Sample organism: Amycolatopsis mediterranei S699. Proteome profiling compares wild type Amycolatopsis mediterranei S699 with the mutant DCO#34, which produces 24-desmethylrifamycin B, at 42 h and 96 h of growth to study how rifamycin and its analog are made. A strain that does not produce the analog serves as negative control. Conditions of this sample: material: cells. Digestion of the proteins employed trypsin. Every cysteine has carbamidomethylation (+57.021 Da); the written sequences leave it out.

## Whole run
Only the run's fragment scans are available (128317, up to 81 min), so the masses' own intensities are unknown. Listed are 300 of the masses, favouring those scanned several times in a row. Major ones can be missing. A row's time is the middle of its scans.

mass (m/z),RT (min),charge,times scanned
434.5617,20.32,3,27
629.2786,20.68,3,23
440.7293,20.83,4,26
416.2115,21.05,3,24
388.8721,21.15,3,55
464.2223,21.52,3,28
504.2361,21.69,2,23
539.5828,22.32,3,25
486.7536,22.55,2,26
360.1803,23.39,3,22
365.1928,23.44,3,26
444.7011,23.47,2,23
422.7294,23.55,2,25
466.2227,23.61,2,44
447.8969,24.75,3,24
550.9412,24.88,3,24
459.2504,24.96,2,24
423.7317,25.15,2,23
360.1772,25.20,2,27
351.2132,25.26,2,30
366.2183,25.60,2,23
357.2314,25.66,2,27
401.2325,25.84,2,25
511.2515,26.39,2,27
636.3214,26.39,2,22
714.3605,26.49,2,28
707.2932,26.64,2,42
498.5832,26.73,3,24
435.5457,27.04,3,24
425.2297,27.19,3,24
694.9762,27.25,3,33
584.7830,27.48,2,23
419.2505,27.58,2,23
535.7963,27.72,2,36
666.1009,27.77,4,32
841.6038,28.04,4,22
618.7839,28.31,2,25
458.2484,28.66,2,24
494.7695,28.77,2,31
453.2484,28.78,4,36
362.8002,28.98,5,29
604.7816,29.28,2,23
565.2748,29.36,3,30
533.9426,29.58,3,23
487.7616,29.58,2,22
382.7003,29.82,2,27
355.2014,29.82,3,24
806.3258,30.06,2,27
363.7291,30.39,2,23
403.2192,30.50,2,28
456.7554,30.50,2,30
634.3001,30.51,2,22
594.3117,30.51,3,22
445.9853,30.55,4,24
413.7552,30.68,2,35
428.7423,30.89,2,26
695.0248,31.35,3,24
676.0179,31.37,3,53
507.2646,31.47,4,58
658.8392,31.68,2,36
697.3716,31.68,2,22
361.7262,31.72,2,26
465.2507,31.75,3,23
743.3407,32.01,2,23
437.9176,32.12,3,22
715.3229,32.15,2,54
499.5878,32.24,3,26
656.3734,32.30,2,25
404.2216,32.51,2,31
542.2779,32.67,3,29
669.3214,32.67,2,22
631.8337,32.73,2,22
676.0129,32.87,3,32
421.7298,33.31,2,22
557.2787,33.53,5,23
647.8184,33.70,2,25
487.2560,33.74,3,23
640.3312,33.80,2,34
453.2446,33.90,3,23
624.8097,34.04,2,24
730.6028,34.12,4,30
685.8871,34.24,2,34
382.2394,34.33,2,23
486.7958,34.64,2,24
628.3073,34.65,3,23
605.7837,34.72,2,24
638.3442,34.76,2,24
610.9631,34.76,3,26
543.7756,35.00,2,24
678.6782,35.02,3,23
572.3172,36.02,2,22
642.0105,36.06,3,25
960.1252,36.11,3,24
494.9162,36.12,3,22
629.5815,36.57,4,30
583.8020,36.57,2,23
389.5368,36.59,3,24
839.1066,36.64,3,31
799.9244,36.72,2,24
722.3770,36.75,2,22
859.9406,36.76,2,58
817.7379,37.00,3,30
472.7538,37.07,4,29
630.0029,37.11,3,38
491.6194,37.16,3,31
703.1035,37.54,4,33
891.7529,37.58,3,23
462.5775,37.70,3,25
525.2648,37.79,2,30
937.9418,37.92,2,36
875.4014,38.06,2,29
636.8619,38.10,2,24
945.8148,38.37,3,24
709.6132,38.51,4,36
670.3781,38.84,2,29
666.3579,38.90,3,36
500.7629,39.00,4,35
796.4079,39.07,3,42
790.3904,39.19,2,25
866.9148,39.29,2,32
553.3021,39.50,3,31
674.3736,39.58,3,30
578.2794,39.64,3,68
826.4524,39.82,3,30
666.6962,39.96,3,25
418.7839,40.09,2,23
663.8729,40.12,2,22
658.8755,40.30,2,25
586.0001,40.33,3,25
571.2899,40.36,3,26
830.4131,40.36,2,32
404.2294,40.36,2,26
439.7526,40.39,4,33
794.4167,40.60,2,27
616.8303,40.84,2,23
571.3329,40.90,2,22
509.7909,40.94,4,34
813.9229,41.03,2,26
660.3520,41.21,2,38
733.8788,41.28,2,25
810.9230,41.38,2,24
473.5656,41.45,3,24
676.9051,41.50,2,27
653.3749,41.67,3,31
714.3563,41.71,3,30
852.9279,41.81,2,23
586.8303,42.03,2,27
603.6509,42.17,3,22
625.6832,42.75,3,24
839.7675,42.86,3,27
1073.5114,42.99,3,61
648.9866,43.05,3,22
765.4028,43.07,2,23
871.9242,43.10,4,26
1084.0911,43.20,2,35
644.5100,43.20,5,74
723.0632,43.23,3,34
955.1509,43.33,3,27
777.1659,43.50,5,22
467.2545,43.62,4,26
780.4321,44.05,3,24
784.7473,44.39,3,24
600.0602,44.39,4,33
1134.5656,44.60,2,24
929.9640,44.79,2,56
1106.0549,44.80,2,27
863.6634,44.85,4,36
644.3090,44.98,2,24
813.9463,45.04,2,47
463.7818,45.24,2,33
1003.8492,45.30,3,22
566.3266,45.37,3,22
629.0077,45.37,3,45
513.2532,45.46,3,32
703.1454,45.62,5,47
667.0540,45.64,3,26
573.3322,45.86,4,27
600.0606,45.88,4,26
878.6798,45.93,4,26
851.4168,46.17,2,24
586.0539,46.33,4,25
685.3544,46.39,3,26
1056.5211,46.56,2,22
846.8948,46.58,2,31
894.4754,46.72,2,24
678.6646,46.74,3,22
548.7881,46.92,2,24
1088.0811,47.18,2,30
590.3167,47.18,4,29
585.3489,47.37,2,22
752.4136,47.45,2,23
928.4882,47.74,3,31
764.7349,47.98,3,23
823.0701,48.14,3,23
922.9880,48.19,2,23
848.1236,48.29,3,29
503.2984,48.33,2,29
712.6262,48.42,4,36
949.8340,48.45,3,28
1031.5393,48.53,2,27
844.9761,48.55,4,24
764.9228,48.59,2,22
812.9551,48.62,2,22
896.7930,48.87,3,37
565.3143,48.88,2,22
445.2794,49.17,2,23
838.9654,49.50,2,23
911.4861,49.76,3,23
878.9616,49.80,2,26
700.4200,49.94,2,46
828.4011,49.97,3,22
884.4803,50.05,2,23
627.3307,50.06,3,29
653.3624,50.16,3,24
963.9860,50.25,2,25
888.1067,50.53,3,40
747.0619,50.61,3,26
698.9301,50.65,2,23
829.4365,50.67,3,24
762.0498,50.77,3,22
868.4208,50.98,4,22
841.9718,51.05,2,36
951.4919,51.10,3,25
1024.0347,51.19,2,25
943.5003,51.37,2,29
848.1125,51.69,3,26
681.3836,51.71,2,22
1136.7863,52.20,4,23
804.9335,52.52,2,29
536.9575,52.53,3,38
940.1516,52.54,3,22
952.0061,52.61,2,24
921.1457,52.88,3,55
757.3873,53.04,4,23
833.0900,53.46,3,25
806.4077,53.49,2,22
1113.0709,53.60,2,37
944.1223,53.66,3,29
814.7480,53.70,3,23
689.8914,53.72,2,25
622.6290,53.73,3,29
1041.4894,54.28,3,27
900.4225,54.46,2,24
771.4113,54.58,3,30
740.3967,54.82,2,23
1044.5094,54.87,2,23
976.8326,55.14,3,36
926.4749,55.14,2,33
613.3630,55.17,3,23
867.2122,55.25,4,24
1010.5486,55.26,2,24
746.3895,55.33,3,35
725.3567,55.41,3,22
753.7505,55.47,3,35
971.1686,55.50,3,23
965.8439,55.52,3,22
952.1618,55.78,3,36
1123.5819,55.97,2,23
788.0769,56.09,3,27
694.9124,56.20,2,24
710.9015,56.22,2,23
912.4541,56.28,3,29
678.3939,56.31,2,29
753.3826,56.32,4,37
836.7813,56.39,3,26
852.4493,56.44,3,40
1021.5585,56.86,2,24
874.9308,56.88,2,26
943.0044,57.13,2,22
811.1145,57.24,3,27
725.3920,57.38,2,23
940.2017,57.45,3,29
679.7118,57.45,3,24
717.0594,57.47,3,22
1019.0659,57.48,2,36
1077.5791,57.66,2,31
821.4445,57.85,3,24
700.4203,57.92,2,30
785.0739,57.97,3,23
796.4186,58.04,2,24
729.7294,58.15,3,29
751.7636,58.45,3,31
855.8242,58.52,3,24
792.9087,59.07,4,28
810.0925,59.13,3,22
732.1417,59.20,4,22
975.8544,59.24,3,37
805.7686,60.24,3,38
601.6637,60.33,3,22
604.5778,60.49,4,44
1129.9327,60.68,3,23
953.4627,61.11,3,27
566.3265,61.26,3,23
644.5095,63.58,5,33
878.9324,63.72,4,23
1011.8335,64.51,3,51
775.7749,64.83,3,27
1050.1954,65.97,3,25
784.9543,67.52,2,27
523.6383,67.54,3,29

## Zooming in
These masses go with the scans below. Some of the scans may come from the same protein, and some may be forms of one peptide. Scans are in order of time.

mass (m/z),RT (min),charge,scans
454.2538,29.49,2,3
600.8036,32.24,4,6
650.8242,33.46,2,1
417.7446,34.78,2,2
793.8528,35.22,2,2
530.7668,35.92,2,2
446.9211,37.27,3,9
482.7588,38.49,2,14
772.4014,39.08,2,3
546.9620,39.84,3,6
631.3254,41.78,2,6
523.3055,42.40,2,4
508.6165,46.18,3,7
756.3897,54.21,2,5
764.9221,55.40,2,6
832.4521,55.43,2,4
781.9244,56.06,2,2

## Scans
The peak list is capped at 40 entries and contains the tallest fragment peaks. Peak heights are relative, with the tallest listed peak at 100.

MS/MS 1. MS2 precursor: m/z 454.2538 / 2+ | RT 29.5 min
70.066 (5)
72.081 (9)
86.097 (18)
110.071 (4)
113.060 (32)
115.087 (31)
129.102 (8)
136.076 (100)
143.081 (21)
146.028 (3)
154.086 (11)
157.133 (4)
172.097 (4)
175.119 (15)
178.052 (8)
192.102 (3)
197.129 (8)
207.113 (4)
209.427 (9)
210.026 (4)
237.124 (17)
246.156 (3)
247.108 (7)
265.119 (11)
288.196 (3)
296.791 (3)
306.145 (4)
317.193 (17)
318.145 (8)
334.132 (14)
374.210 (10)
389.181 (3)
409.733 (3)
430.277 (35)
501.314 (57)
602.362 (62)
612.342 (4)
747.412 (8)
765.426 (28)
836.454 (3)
Identified fragments: 86.097 = L/I immonium, 115.087 = a2, 136.076 = Y immonium, 143.081 = b2, 175.119 = y1, 237.124 = int YT-CO, 246.156 = y2, 247.108 = int YT-H2O, 265.119 = int YT, 306.145 = b3, 317.193 = y3, 374.210 = y7-H2O^2, 389.181 = b4-H2O, 409.733 = y8-H2O^2, 430.277 = y4, 501.314 = y5, 602.362 = y6, 747.412 = y7-H2O, 765.426 = y7, 836.454 = y8
Best candidate: AAYTAIAAR (0.99)
Source protein: DUF885 domain-containing protein (RAM_15115, A0A9R0NVR3)

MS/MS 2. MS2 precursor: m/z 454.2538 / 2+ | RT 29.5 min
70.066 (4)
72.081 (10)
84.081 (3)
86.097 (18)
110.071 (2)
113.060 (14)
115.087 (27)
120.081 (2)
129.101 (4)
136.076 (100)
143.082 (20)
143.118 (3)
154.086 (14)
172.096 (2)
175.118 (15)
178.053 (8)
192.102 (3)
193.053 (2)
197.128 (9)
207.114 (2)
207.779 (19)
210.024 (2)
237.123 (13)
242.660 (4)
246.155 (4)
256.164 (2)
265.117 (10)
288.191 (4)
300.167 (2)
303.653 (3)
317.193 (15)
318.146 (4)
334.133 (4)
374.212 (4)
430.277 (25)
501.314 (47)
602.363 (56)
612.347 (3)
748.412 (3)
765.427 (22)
Same precursor as scan 1 and at about the same time. Recurring here: that scan's b2, y1, y2, y3, y4, y5, y6 and y7.
Identified fragments: 86.097 = L/I immonium, 115.087 = a2, 136.076 = Y immonium, 143.082 = b2, 175.118 = y1, 237.123 = int YT-CO, 246.155 = y2, 256.164 = int AIA, 265.117 = int YT, 300.167 = y3-NH3, 317.193 = y3, 374.212 = y7-H2O^2, 430.277 = y4, 501.314 = y5, 602.363 = y6, 765.427 = y7
Best candidate: AAYTAIAAR (0.99)
Source protein: DUF885 domain-containing protein (RAM_15115, A0A9R0NVR3)

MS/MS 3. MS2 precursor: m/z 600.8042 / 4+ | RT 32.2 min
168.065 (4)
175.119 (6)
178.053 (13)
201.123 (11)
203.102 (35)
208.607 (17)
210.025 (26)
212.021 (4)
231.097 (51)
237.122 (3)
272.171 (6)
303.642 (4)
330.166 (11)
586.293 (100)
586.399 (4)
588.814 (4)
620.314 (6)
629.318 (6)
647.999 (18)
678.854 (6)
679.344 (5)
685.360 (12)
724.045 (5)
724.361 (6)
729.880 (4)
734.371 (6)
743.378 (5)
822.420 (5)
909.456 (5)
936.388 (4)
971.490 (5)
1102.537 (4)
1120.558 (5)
Identified fragments: 175.119 = y1, 201.123 = int IS, 203.102 = a2, 231.097 = b2, 330.166 = b3, 586.293 = y6, 588.814 = y12^2, 647.999 = y20^3, 685.360 = y7, 822.420 = y8, 909.456 = y9, 971.490 = y20^2
Best candidate: TEVEPAGRPDTAPGISHVPGGAER (0.90)
Source protein: DUF885 domain-containing protein (RAM_15115, A0A9R0NVR3)

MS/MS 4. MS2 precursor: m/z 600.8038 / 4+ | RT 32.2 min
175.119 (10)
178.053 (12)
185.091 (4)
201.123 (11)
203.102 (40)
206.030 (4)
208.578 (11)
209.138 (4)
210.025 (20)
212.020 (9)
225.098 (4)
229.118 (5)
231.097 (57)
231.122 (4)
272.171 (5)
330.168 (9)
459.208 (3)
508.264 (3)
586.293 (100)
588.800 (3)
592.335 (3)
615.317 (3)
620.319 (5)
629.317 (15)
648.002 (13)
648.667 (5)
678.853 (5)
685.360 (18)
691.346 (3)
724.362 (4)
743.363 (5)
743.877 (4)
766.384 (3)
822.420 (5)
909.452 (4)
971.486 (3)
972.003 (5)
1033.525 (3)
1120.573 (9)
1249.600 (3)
The same precursor as scan 3 and at about the same time. Shared peaks include that scan's b2, b3, y1, y6, y7, y8, y9 and y20^3.
Identified fragments: 175.119 = y1, 201.123 = int IS, 203.102 = a2, 225.098 = int SH, 229.118 = int EV, 231.097 = b2, 330.168 = b3, 459.208 = b4, 586.293 = y6, 615.317 = y13-H2O^2, 648.002 = y20^3, 685.360 = y7, 822.420 = y8, 909.452 = y9
Best candidate: TEVEPAGRPDTAPGISHVPGGAER (0.90)
Source protein: DUF885 domain-containing protein (RAM_15115, A0A9R0NVR3)

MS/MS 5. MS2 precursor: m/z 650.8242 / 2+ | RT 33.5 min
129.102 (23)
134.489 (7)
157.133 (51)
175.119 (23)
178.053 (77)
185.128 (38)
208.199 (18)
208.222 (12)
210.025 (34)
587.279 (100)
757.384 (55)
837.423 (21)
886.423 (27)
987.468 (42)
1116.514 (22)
Identified fragments: 157.133 = a2, 175.119 = y1, 185.128 = b2, 587.279 = y5, 757.384 = y7, 886.423 = y8, 987.468 = y9, 1116.514 = y10
Best candidate: ALETEGLPAEDR (0.99)
Source protein: DUF885 domain-containing protein (RAM_15115, A0A9R0NVR3)

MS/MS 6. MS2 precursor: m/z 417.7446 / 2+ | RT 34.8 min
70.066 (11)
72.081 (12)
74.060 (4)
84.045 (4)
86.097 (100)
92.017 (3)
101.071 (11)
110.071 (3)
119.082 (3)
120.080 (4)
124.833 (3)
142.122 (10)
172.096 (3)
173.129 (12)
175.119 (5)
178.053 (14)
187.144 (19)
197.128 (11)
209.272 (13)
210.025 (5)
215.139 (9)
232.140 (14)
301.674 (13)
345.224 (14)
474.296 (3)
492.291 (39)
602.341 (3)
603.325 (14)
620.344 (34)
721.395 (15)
Identified fragments: 74.060 = T immonium, 84.045 = Q-NH3 immonium, 86.097 = L/I immonium, 101.071 = Q immonium, 120.080 = F immonium, 175.119 = y1, 187.144 = a2, 197.128 = b2-H2O, 215.139 = b2, 232.140 = y2, 345.224 = y3, 492.291 = y4, 603.325 = y5-NH3, 620.344 = y5, 721.395 = y6
Best candidate: LTQFLGR (0.99)
Source protein: DUF885 domain-containing protein (RAM_15115, A0A9R0NVR3)

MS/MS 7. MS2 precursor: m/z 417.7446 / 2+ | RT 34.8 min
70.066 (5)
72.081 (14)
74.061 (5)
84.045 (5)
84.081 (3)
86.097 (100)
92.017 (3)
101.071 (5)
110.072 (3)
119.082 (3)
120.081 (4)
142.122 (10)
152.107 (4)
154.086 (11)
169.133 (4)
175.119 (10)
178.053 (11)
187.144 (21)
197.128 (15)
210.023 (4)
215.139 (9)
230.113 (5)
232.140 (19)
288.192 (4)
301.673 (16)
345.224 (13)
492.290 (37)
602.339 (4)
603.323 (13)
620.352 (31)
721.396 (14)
The same precursor as scan 6 and at about the same time. Recurring here: that scan's b2, y1, y2, y3, y4, y5 and y6.
Identified fragments: 74.061 = T immonium, 84.045 = Q-NH3 immonium, 86.097 = L/I immonium, 101.071 = Q immonium, 120.081 = F immonium, 175.119 = y1, 187.144 = a2, 197.128 = b2-H2O, 215.139 = b2, 230.113 = int TQ, 232.140 = y2, 345.224 = y3, 492.290 = y4, 603.323 = y5-NH3, 620.352 = y5, 721.396 = y6
Best candidate: LTQFLGR (0.99)
Source protein: DUF885 domain-containing protein (RAM_15115, A0A9R0NVR3)

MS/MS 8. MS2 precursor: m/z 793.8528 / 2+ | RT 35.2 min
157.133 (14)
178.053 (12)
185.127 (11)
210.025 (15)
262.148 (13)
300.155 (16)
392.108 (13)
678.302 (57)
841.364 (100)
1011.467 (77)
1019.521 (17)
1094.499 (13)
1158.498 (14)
Identified fragments: 157.133 = a2, 185.127 = b2, 262.148 = y2, 300.155 = b3, 392.108 = int DEM(+15.99), 678.302 = y6, 841.364 = y7, 1011.467 = y9, 1094.499 = y10-CH4SO, 1158.498 = y10
Best candidate: LADEM(+15.99)GLYSDDVSR (0.99)
Source protein: DUF885 domain-containing protein (RAM_15115, A0A9R0NVR3)

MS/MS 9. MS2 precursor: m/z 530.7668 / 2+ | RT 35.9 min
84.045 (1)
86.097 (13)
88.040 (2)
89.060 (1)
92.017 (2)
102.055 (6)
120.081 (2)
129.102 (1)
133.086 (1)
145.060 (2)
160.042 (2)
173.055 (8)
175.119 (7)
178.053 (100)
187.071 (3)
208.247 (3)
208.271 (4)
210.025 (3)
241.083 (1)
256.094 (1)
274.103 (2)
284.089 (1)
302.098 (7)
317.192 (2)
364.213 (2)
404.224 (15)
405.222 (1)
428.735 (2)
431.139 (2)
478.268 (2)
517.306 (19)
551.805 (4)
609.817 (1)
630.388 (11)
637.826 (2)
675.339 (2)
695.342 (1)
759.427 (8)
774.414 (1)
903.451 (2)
Identified fragments: 84.045 = E-H2O immonium, 86.097 = L/I immonium, 88.040 = a1, 102.055 = E immonium, 145.060 = a2, 173.055 = b2, 175.119 = y1, 274.103 = a3, 284.089 = b3-H2O, 302.098 = b3, 317.192 = y3, 404.224 = y4, 431.139 = b4, 517.306 = y5, 630.388 = y6, 759.427 = y7
Best candidate: DGEELLSAAR (0.99)
Source protein: DUF885 domain-containing protein (RAM_15115, A0A9R0NVR3)

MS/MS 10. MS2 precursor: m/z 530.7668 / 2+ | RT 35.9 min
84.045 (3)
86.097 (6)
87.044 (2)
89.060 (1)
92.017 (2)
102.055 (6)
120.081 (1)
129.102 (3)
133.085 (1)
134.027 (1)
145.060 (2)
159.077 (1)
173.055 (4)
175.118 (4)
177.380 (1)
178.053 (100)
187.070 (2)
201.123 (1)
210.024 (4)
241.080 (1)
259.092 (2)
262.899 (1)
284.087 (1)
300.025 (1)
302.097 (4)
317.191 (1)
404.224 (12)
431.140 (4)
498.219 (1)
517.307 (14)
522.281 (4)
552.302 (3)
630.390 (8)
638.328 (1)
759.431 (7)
Same precursor as scan 9 and at about the same time. The peaks in common include scan 9's b3, b4, y1, y3, y4, y5, y6 and y7.
Identified fragments: 84.045 = E-H2O immonium, 86.097 = L/I immonium, 102.055 = E immonium, 145.060 = a2, 173.055 = b2, 175.118 = y1, 284.087 = b3-H2O, 302.097 = b3, 317.191 = y3, 404.224 = y4, 431.140 = b4, 517.307 = y5, 630.390 = y6, 759.431 = y7
Best candidate: DGEELLSAAR (0.99)
Source protein: DUF885 domain-containing protein (RAM_15115, A0A9R0NVR3)

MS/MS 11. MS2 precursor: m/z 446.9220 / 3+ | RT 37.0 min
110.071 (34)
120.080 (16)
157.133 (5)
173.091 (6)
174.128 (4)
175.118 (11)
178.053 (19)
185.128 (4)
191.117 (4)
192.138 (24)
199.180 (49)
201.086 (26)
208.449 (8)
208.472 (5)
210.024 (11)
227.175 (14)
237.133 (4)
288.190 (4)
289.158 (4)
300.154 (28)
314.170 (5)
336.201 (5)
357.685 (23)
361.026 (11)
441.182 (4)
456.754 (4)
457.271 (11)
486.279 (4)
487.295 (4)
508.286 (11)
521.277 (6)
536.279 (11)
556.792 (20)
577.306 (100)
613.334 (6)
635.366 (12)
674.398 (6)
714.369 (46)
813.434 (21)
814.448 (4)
Identified fragments: 110.071 = H immonium, 157.133 = int LA-CO, 173.091 = int AE-CO, 175.118 = y1, 185.128 = int LA, 199.180 = a2, 201.086 = int AE, 227.175 = b2, 237.133 = int VH, 289.158 = y5^2, 300.154 = int AEV, 314.170 = int LAE, 336.201 = int VVH, 357.685 = y6^2, 456.754 = y8^2, 521.277 = y9^2, 556.792 = y10^2, 577.306 = y5, 613.334 = y11^2, 714.369 = y6, 813.434 = y7
Best candidate: LLAEVVHPAYAR (0.99)
Source protein: DUF885 domain-containing protein (RAM_15115, A0A9R0NVR3)

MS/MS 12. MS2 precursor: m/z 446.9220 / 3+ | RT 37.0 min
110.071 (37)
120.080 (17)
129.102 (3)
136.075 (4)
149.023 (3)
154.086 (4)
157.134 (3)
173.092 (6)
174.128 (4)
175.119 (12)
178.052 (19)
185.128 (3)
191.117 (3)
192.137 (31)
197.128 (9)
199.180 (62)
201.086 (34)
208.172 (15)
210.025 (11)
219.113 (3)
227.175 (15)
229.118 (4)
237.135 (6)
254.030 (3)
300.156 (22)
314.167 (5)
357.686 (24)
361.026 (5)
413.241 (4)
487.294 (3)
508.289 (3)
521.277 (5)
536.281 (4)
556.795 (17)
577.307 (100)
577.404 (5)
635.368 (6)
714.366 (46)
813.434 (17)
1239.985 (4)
The same precursor as scan 11 and at about the same time. Recurring here: scan 11's b2, y1, y5, y6, y6^2, y7, y9^2 and y10^2.
Identified fragments: 110.071 = H immonium, 136.075 = Y immonium, 157.134 = int LA-CO, 173.092 = int AE-CO, 175.119 = y1, 185.128 = int LA, 199.180 = a2, 201.086 = int AE, 227.175 = b2, 229.118 = int EV, 237.135 = int VH, 300.156 = int AEV, 314.167 = int LAE, 357.686 = y6^2, 413.241 = int LAEV, 521.277 = y9^2, 556.795 = y10^2, 577.307 = y5, 714.366 = y6, 813.434 = y7
Best candidate: LLAEVVHPAYAR (0.99)
Source protein: DUF885 domain-containing protein (RAM_15115, A0A9R0NVR3)

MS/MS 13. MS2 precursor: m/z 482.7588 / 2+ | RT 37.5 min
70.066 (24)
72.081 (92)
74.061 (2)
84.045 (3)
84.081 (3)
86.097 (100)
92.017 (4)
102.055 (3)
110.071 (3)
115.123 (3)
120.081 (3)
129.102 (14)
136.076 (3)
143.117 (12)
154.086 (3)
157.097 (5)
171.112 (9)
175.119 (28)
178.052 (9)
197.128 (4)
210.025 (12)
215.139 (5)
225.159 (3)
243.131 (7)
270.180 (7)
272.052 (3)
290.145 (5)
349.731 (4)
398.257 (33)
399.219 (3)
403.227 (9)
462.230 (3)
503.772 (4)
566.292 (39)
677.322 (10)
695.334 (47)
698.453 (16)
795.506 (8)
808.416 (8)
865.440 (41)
Identified fragments: 72.081 = V immonium, 84.045 = E-H2O immonium, 86.097 = L/I immonium, 102.055 = E immonium, 129.102 = a2, 136.076 = Y immonium, 143.117 = int GI-CO, 157.097 = b2, 171.112 = int GI, 175.119 = y1, 215.139 = int IE-CO, 243.131 = int IE, 270.180 = b3, 290.145 = y2, 399.219 = b4, 403.227 = y3, 566.292 = y4, 677.322 = y5-H2O, 695.334 = y5, 808.416 = y6, 865.440 = y7
Best candidate: VGIEYLDR (0.99)
Source protein: DUF885 domain-containing protein (RAM_15115, A0A9R0NVR3)

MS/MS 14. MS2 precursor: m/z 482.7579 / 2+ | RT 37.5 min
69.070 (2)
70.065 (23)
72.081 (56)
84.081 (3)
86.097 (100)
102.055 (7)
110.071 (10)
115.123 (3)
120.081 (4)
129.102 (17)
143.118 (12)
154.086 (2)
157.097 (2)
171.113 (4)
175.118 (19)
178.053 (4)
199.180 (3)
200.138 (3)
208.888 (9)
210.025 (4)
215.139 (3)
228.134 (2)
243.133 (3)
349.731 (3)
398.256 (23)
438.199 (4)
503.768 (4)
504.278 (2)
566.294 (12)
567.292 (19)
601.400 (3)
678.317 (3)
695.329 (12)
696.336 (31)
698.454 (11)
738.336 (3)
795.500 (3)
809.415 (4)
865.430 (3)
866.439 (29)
Same precursor as scan 13 and at about the same time. The peaks in common include scan 13's b2, y1, y4, y5 and y7.
Identified fragments: 72.081 = V immonium, 86.097 = L/I immonium, 102.055 = E immonium, 129.102 = a2, 143.118 = int GI-CO, 157.097 = b2, 171.113 = int GI, 175.118 = y1, 215.139 = int IE-CO, 243.133 = int IE, 566.294 = y4, 678.317 = y5-NH3, 695.329 = y5, 865.430 = y7
Best candidate: VGIEYLDR (0.98)
Source protein: DUF885 domain-containing protein (RAM_15115, A0A9R0NVR3)

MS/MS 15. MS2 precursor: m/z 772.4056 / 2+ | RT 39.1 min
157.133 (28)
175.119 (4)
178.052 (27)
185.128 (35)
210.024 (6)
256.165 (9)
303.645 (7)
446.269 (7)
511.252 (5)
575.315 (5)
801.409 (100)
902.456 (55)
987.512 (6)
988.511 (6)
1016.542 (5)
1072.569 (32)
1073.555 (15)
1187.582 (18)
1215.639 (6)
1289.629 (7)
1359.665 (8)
Identified fragments: 157.133 = a2, 175.119 = y1, 185.128 = b2, 256.165 = b3, 446.269 = y4, 511.252 = b6-H2O, 575.315 = y5, 801.409 = y7, 902.456 = y8, 1072.569 = y10, 1187.582 = y11, 1359.665 = y13
Best candidate: ALATDGLTPEEAVTR (0.99)
Source protein: DUF885 domain-containing protein (RAM_15115, A0A9R0NVR3)

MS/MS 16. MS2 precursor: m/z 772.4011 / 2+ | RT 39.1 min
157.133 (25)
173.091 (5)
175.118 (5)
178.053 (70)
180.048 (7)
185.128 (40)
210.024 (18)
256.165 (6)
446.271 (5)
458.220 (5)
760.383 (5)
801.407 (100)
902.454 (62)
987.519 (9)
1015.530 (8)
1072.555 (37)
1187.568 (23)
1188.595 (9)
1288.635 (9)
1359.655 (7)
Same precursor as scan 15 and at about the same time. Recurring here: that scan's b2, b3, y1, y4, y7, y8 and y10.
Identified fragments: 157.133 = a2, 173.091 = int AT, 175.118 = y1, 185.128 = b2, 256.165 = b3, 446.271 = y4, 801.407 = y7, 902.454 = y8, 1015.530 = y9, 1072.555 = y10, 1288.635 = y12
Best candidate: ALATDGLTPEEAVTR (0.99)
Source protein: DUF885 domain-containing protein (RAM_15115, A0A9R0NVR3)

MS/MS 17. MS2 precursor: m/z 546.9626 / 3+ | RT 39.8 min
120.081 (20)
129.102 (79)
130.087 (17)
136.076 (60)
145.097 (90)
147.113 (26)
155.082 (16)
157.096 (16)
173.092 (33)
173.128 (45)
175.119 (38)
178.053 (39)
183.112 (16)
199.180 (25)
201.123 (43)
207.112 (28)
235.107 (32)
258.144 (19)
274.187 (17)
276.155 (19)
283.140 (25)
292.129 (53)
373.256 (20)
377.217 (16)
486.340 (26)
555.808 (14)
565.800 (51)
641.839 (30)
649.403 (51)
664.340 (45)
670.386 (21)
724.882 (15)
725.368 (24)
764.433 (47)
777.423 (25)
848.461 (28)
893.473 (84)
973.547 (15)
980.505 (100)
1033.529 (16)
Identified fragments: 129.102 = y1-H2O, 130.087 = y1-NH3, 145.097 = a2, 147.113 = y1, 155.082 = b2-H2O, 173.092 = b2, 258.144 = y2-H2O, 276.155 = y2, 283.140 = b3-H2O, 555.808 = y10^2, 724.882 = y13-H2O^2, 973.547 = y9
Best candidate: TAQDLHETGLALIEK (0.90)
Source protein: DUF885 domain-containing protein (RAM_15115, A0A9R0NVR3)

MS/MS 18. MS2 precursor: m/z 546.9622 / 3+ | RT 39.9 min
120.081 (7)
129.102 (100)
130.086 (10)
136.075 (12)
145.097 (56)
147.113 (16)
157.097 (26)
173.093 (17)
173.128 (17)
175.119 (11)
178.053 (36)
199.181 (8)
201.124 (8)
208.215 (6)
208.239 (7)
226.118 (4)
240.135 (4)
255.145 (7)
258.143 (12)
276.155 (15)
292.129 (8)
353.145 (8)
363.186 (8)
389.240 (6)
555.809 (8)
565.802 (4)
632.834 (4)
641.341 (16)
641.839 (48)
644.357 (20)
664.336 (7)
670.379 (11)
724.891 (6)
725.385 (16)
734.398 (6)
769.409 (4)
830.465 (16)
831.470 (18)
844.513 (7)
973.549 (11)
Same precursor as scan 17 and at about the same time. The peaks in common include scan 17's b2, y1, y2, y9 and y10^2.
Identified fragments: 129.102 = y1-H2O, 130.086 = y1-NH3, 145.097 = a2, 147.113 = y1, 173.093 = b2, 258.143 = y2-H2O, 276.155 = y2, 389.240 = y3, 555.809 = y10^2, 724.891 = y13-H2O^2, 725.385 = y13-NH3^2, 769.409 = y14^2, 844.513 = y8, 973.549 = y9
Best candidate: TAQDLHETGLALIEK (0.99)
Source protein: DUF885 domain-containing protein (RAM_15115, A0A9R0NVR3)

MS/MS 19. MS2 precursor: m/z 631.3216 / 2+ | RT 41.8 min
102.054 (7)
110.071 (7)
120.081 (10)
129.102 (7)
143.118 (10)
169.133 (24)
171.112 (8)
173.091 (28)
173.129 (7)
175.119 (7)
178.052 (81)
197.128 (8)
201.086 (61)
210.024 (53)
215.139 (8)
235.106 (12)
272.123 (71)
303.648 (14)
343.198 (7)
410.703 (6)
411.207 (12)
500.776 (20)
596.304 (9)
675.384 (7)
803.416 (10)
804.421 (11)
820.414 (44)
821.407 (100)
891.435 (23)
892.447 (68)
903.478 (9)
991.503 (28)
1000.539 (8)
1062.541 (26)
Identified fragments: 102.054 = E immonium, 120.081 = F immonium, 173.091 = a2, 175.119 = y1, 201.086 = b2, 272.123 = b3, 410.703 = y6^2, 820.414 = y6, 891.435 = y7
Best candidate: AEAVAPQWFSR (0.99)
Source protein: DUF885 domain-containing protein (RAM_15115, A0A9R0NVR3)

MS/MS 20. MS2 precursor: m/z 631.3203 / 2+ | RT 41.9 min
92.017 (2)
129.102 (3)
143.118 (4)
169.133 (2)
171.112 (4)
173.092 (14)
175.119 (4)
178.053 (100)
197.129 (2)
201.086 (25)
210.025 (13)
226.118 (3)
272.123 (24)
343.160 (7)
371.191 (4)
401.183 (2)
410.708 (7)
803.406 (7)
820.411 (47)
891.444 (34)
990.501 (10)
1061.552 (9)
The same precursor as scan 19 and at about the same time. Shared peaks include scan 19's b2, b3, y1, y6, y6^2 and y7.
Identified fragments: 143.118 = int AV-CO, 171.112 = int AV, 173.092 = a2, 175.119 = y1, 201.086 = b2, 226.118 = int PQ, 272.123 = b3, 371.191 = b4, 410.708 = y6^2, 820.411 = y6, 891.444 = y7, 1061.552 = y9
Best candidate: AEAVAPQWFSR (0.99)
Source protein: DUF885 domain-containing protein (RAM_15115, A0A9R0NVR3)

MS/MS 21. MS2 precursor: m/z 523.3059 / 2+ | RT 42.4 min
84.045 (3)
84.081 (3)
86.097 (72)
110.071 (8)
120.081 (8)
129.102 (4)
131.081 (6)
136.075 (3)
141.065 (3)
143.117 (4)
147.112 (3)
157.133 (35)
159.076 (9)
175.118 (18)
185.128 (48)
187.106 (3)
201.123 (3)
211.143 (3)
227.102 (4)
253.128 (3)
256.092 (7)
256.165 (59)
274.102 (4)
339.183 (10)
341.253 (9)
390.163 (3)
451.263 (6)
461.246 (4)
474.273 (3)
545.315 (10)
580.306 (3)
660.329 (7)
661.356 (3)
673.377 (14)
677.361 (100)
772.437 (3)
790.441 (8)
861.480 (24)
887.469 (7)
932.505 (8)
Identified fragments: 84.045 = E-H2O immonium, 86.097 = L/I immonium, 136.075 = Y immonium, 157.133 = a2, 175.118 = y1, 185.128 = b2, 211.143 = int IP, 227.102 = int PE, 256.165 = b3, 339.183 = y5^2, 390.163 = int PEY, 451.263 = y3, 580.306 = y4, 660.329 = y5-NH3, 677.361 = y5, 772.437 = y6-H2O, 790.441 = y6, 861.480 = y7
Best candidate: LAAIPEYLR (0.99)
Source protein: DUF885 domain-containing protein (RAM_15115, A0A9R0NVR3)
Likely interfering peptide: GTDVQAWIR (2+, m/z 523.28): 159.076 = b2, 274.102 = b3, 545.315 = y4, 673.377 = y5, 887.469 = y7

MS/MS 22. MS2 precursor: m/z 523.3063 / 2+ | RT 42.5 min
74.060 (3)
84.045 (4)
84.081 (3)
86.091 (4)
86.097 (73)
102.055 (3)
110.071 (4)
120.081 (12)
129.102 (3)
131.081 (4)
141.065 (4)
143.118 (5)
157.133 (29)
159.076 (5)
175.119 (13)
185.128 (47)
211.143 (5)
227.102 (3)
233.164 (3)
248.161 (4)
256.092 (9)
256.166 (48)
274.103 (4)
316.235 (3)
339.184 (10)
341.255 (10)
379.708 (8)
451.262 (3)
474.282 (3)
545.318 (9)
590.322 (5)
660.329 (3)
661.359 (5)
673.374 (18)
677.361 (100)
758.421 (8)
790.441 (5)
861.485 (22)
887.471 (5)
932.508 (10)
The same precursor as scan 21 and at about the same time. Shared peaks include that scan's b2, b3, y1, y3, y5, y5^2, y6 and y7.
Identified fragments: 84.045 = E-H2O immonium, 86.097 = L/I immonium, 102.055 = E immonium, 157.133 = a2, 175.119 = y1, 185.128 = b2, 211.143 = int IP, 227.102 = int PE, 256.166 = b3, 339.184 = y5^2, 451.262 = y3, 660.329 = y5-NH3, 677.361 = y5, 790.441 = y6, 861.485 = y7, 932.508 = y8
Best candidate: LAAIPEYLR (0.99)
Source protein: DUF885 domain-containing protein (RAM_15115, A0A9R0NVR3)
Likely interfering peptide: GTDVQAWIR (2+, m/z 523.28): 159.076 = b2, 274.103 = b3, 474.282 = y3, 545.318 = y4, 673.374 = y5, 887.471 = y7

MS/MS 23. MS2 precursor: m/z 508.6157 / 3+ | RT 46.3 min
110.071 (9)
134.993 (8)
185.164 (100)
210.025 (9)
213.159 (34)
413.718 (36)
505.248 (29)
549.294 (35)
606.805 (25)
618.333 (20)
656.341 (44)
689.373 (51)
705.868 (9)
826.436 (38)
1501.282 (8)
Identified fragments: 110.071 = H immonium, 185.164 = a2, 213.159 = b2, 413.718 = y7^2, 505.248 = y4, 549.294 = y10^2, 606.805 = y11^2, 618.333 = y5, 656.341 = y12^2, 689.373 = y6, 705.868 = y13^2, 826.436 = y7
Best candidate: LVVDTGLHALGWSR (0.99)
Source protein: DUF885 domain-containing protein (RAM_15115, A0A9R0NVR3)

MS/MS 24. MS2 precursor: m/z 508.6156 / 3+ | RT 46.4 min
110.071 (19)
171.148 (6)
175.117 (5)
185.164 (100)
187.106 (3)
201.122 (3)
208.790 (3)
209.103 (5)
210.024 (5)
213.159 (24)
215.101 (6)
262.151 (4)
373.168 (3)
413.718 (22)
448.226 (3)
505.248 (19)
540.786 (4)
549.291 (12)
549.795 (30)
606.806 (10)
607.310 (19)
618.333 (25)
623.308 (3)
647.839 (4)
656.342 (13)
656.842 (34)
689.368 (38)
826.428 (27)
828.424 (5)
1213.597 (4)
Same precursor as scan 23 and at about the same time. Recurring here: that scan's y4, y5, y6, y7, y7^2, y10^2, y11^2 and y12^2.
Identified fragments: 110.071 = H immonium, 175.117 = y1, 185.164 = a2, 187.106 = int VD-CO, 209.103 = int HA, 213.159 = b2, 215.101 = int VD, 262.151 = y2, 373.168 = int VDTG, 413.718 = y7^2, 448.226 = y3, 505.248 = y4, 540.786 = y10-NH3^2, 549.291 = y10^2, 606.806 = y11^2, 618.333 = y5, 656.342 = y12^2, 689.368 = y6, 826.428 = y7
Best candidate: LVVDTGLHALGWSR (0.99)
Source protein: DUF885 domain-containing protein (RAM_15115, A0A9R0NVR3)

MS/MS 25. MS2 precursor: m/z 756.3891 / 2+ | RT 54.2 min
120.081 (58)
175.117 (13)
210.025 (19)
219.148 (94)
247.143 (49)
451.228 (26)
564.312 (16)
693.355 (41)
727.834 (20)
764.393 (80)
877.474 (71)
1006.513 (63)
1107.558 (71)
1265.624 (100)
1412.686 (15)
Identified fragments: 120.081 = F immonium, 175.117 = y1, 219.148 = a2, 247.143 = b2, 451.228 = y3, 564.312 = y4, 693.355 = y5, 764.393 = y6, 877.474 = y7, 1006.513 = y8, 1107.558 = y9, 1265.624 = y11, 1412.686 = y12
Best candidate: VFGTTELAEIFER (0.99)
Source protein: DUF885 domain-containing protein (RAM_15115, A0A9R0NVR3)

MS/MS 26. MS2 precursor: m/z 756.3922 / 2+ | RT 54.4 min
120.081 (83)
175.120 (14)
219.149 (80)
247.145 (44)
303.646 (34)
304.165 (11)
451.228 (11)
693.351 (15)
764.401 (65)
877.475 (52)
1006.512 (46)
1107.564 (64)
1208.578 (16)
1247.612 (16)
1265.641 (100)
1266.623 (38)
The same precursor as scan 25 and at about the same time. The peaks in common include scan 25's y1, y3, y5, y6, y7, y8, y9 and y11.
Identified fragments: 120.081 = F immonium, 175.120 = y1, 219.149 = a2, 247.145 = b2, 304.165 = b3, 451.228 = y3, 693.351 = y5, 764.401 = y6, 877.475 = y7, 1006.512 = y8, 1107.564 = y9, 1247.612 = y11-H2O, 1265.641 = y11
Best candidate: VFGTTELAEIFER (0.99)
Source protein: DUF885 domain-containing protein (RAM_15115, A0A9R0NVR3)

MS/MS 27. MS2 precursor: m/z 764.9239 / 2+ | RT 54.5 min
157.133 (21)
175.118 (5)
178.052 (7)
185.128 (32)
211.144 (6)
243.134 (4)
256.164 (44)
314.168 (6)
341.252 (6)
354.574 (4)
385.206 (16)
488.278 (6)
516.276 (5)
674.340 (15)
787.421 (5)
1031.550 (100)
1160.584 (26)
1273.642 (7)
Identified fragments: 157.133 = a2, 175.118 = y1, 185.128 = b2, 243.134 = int IE, 256.164 = b3, 314.168 = int AIE, 385.206 = y7-H2O^2, 488.278 = y4, 516.276 = y9^2, 674.340 = y6, 787.421 = y7, 1031.550 = y9, 1160.584 = y10
Best candidate: LAAIEPFLADLAER (0.99)
Source protein: DUF885 domain-containing protein (RAM_15115, A0A9R0NVR3)

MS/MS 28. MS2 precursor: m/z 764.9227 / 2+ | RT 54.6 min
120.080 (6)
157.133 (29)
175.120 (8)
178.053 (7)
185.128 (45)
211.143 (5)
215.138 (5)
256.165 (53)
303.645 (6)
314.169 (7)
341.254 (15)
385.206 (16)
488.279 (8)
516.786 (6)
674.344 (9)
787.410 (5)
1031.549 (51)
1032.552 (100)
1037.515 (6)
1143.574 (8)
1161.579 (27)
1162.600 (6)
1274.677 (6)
The same precursor as scan 27 and at about the same time. The peaks in common include scan 27's b2, b3, y1, y4, y6 and y9.
Identified fragments: 120.080 = F immonium, 157.133 = a2, 175.120 = y1, 185.128 = b2, 256.165 = b3, 314.169 = int AIE, 385.206 = int AAIE, 488.279 = y4, 674.344 = y6, 1031.549 = y9, 1143.574 = y10-NH3
Best candidate: LAAIEPFLADLAER (0.90)
Source protein: DUF885 domain-containing protein (RAM_15115, A0A9R0NVR3)

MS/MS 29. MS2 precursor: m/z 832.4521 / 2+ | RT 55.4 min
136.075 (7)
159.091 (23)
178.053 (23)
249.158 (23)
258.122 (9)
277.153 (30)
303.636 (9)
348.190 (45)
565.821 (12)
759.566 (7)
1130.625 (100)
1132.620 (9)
Identified fragments: 136.075 = Y immonium, 159.091 = W immonium, 249.158 = a2, 258.122 = int AW, 277.153 = b2, 348.190 = b3, 565.821 = y11^2, 1130.625 = y11
Best candidate: YIAWPGQALGYLVGR (0.60)
Source protein: DUF885 domain-containing protein (RAM_15115, A0A9R0NVR3), if the peptide is right

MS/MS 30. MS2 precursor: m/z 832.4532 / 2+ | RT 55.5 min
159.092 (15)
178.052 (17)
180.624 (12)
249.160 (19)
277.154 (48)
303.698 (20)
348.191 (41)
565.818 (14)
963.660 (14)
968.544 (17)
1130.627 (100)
Identified fragments: 159.092 = W immonium, 249.160 = a2, 277.154 = b2, 348.191 = b3, 565.818 = y11^2, 1130.627 = y11
Best candidate: YIAWPGQALGYLVGR (0.60)
Source protein: DUF885 domain-containing protein (RAM_15115, A0A9R0NVR3), if the peptide is right

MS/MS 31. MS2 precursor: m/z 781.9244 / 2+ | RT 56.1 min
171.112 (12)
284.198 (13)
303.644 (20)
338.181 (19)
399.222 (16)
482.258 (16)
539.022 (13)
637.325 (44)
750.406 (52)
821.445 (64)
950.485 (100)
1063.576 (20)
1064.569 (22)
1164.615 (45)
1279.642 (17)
Identified fragments: 171.112 = b2, 284.198 = b3, 338.181 = y2, 399.222 = b4, 482.258 = b5-H2O, 637.325 = y5, 750.406 = y6, 821.445 = y7, 950.485 = y8, 1063.576 = y9, 1164.615 = y10, 1279.642 = y11
Best candidate: IGLDTIEALAVEYR (0.99)
Source protein: DUF885 domain-containing protein (RAM_15115, A0A9R0NVR3)

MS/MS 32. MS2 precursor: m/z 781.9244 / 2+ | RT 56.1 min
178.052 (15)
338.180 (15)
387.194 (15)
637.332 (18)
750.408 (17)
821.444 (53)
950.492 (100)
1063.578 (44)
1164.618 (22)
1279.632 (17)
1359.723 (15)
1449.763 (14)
Same precursor as scan 31 and at about the same time. Shared peaks include that scan's y2, y5, y6, y7, y8, y9, y10 and y11.
Identified fragments: 338.180 = y2, 637.332 = y5, 750.408 = y6, 821.444 = y7, 950.492 = y8, 1063.578 = y9, 1164.618 = y10, 1279.632 = y11, 1449.763 = y13
Best candidate: IGLDTIEALAVEYR (0.99)
Source protein: DUF885 domain-containing protein (RAM_15115, A0A9R0NVR3)

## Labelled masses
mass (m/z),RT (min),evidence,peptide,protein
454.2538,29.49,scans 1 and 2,AAYTAIAAR,DUF885 domain-containing protein (A0A9R0NVR3)
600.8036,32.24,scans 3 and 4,TEVEPAGRPDTAPGISHVPGGAER,DUF885 domain-containing protein (A0A9R0NVR3)
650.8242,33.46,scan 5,ALETEGLPAEDR,DUF885 domain-containing protein (A0A9R0NVR3)
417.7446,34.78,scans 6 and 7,LTQFLGR,DUF885 domain-containing protein (A0A9R0NVR3)
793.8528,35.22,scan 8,LADEM(+15.99)GLYSDDVSR,DUF885 domain-containing protein (A0A9R0NVR3)
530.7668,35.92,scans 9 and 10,DGEELLSAAR,DUF885 domain-containing protein (A0A9R0NVR3)
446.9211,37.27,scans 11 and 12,LLAEVVHPAYAR,DUF885 domain-containing protein (A0A9R0NVR3)
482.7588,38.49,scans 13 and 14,VGIEYLDR,DUF885 domain-containing protein (A0A9R0NVR3)
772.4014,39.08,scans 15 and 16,ALATDGLTPEEAVTR,DUF885 domain-containing protein (A0A9R0NVR3)
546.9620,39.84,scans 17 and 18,TAQDLHETGLALIEK,DUF885 domain-containing protein (A0A9R0NVR3)
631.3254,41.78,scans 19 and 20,AEAVAPQWFSR,DUF885 domain-containing protein (A0A9R0NVR3)
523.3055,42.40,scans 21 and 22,LAAIPEYLR,DUF885 domain-containing protein (A0A9R0NVR3)
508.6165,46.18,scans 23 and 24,LVVDTGLHALGWSR,DUF885 domain-containing protein (A0A9R0NVR3)
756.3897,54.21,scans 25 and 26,VFGTTELAEIFER,DUF885 domain-containing protein (A0A9R0NVR3)
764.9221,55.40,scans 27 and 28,LAAIEPFLADLAER,DUF885 domain-containing protein (A0A9R0NVR3)
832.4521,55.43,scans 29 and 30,YIAWPGQALGYLVGR (uncertain),"DUF885 domain-containing protein (A0A9R0NVR3), if the peptide is right"
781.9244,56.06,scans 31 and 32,IGLDTIEALAVEYR,DUF885 domain-containing protein (A0A9R0NVR3)

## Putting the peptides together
- Scans 1, 2, 3, 4, 5, 6, 7, 8, 9, 10, 11, 12, 13, 14, 15, 16, 17, 18, 19, 20, 21, 22, 23, 24, 25, 26, 27, 28, 31 and 32: 16 peptides of DUF885 domain-containing protein (RAM_15115, A0A9R0NVR3). These scans cover residues 50-56, 59-70, 129-137, 256-269, 450-463, 599-607, 610-624, 680-693, 711-718, 746-757, 764-787, 801-815, 827-839, 850-859, 865-875 and 975-988 of its 2209 residues. Scans 29 and 30 may belong here too.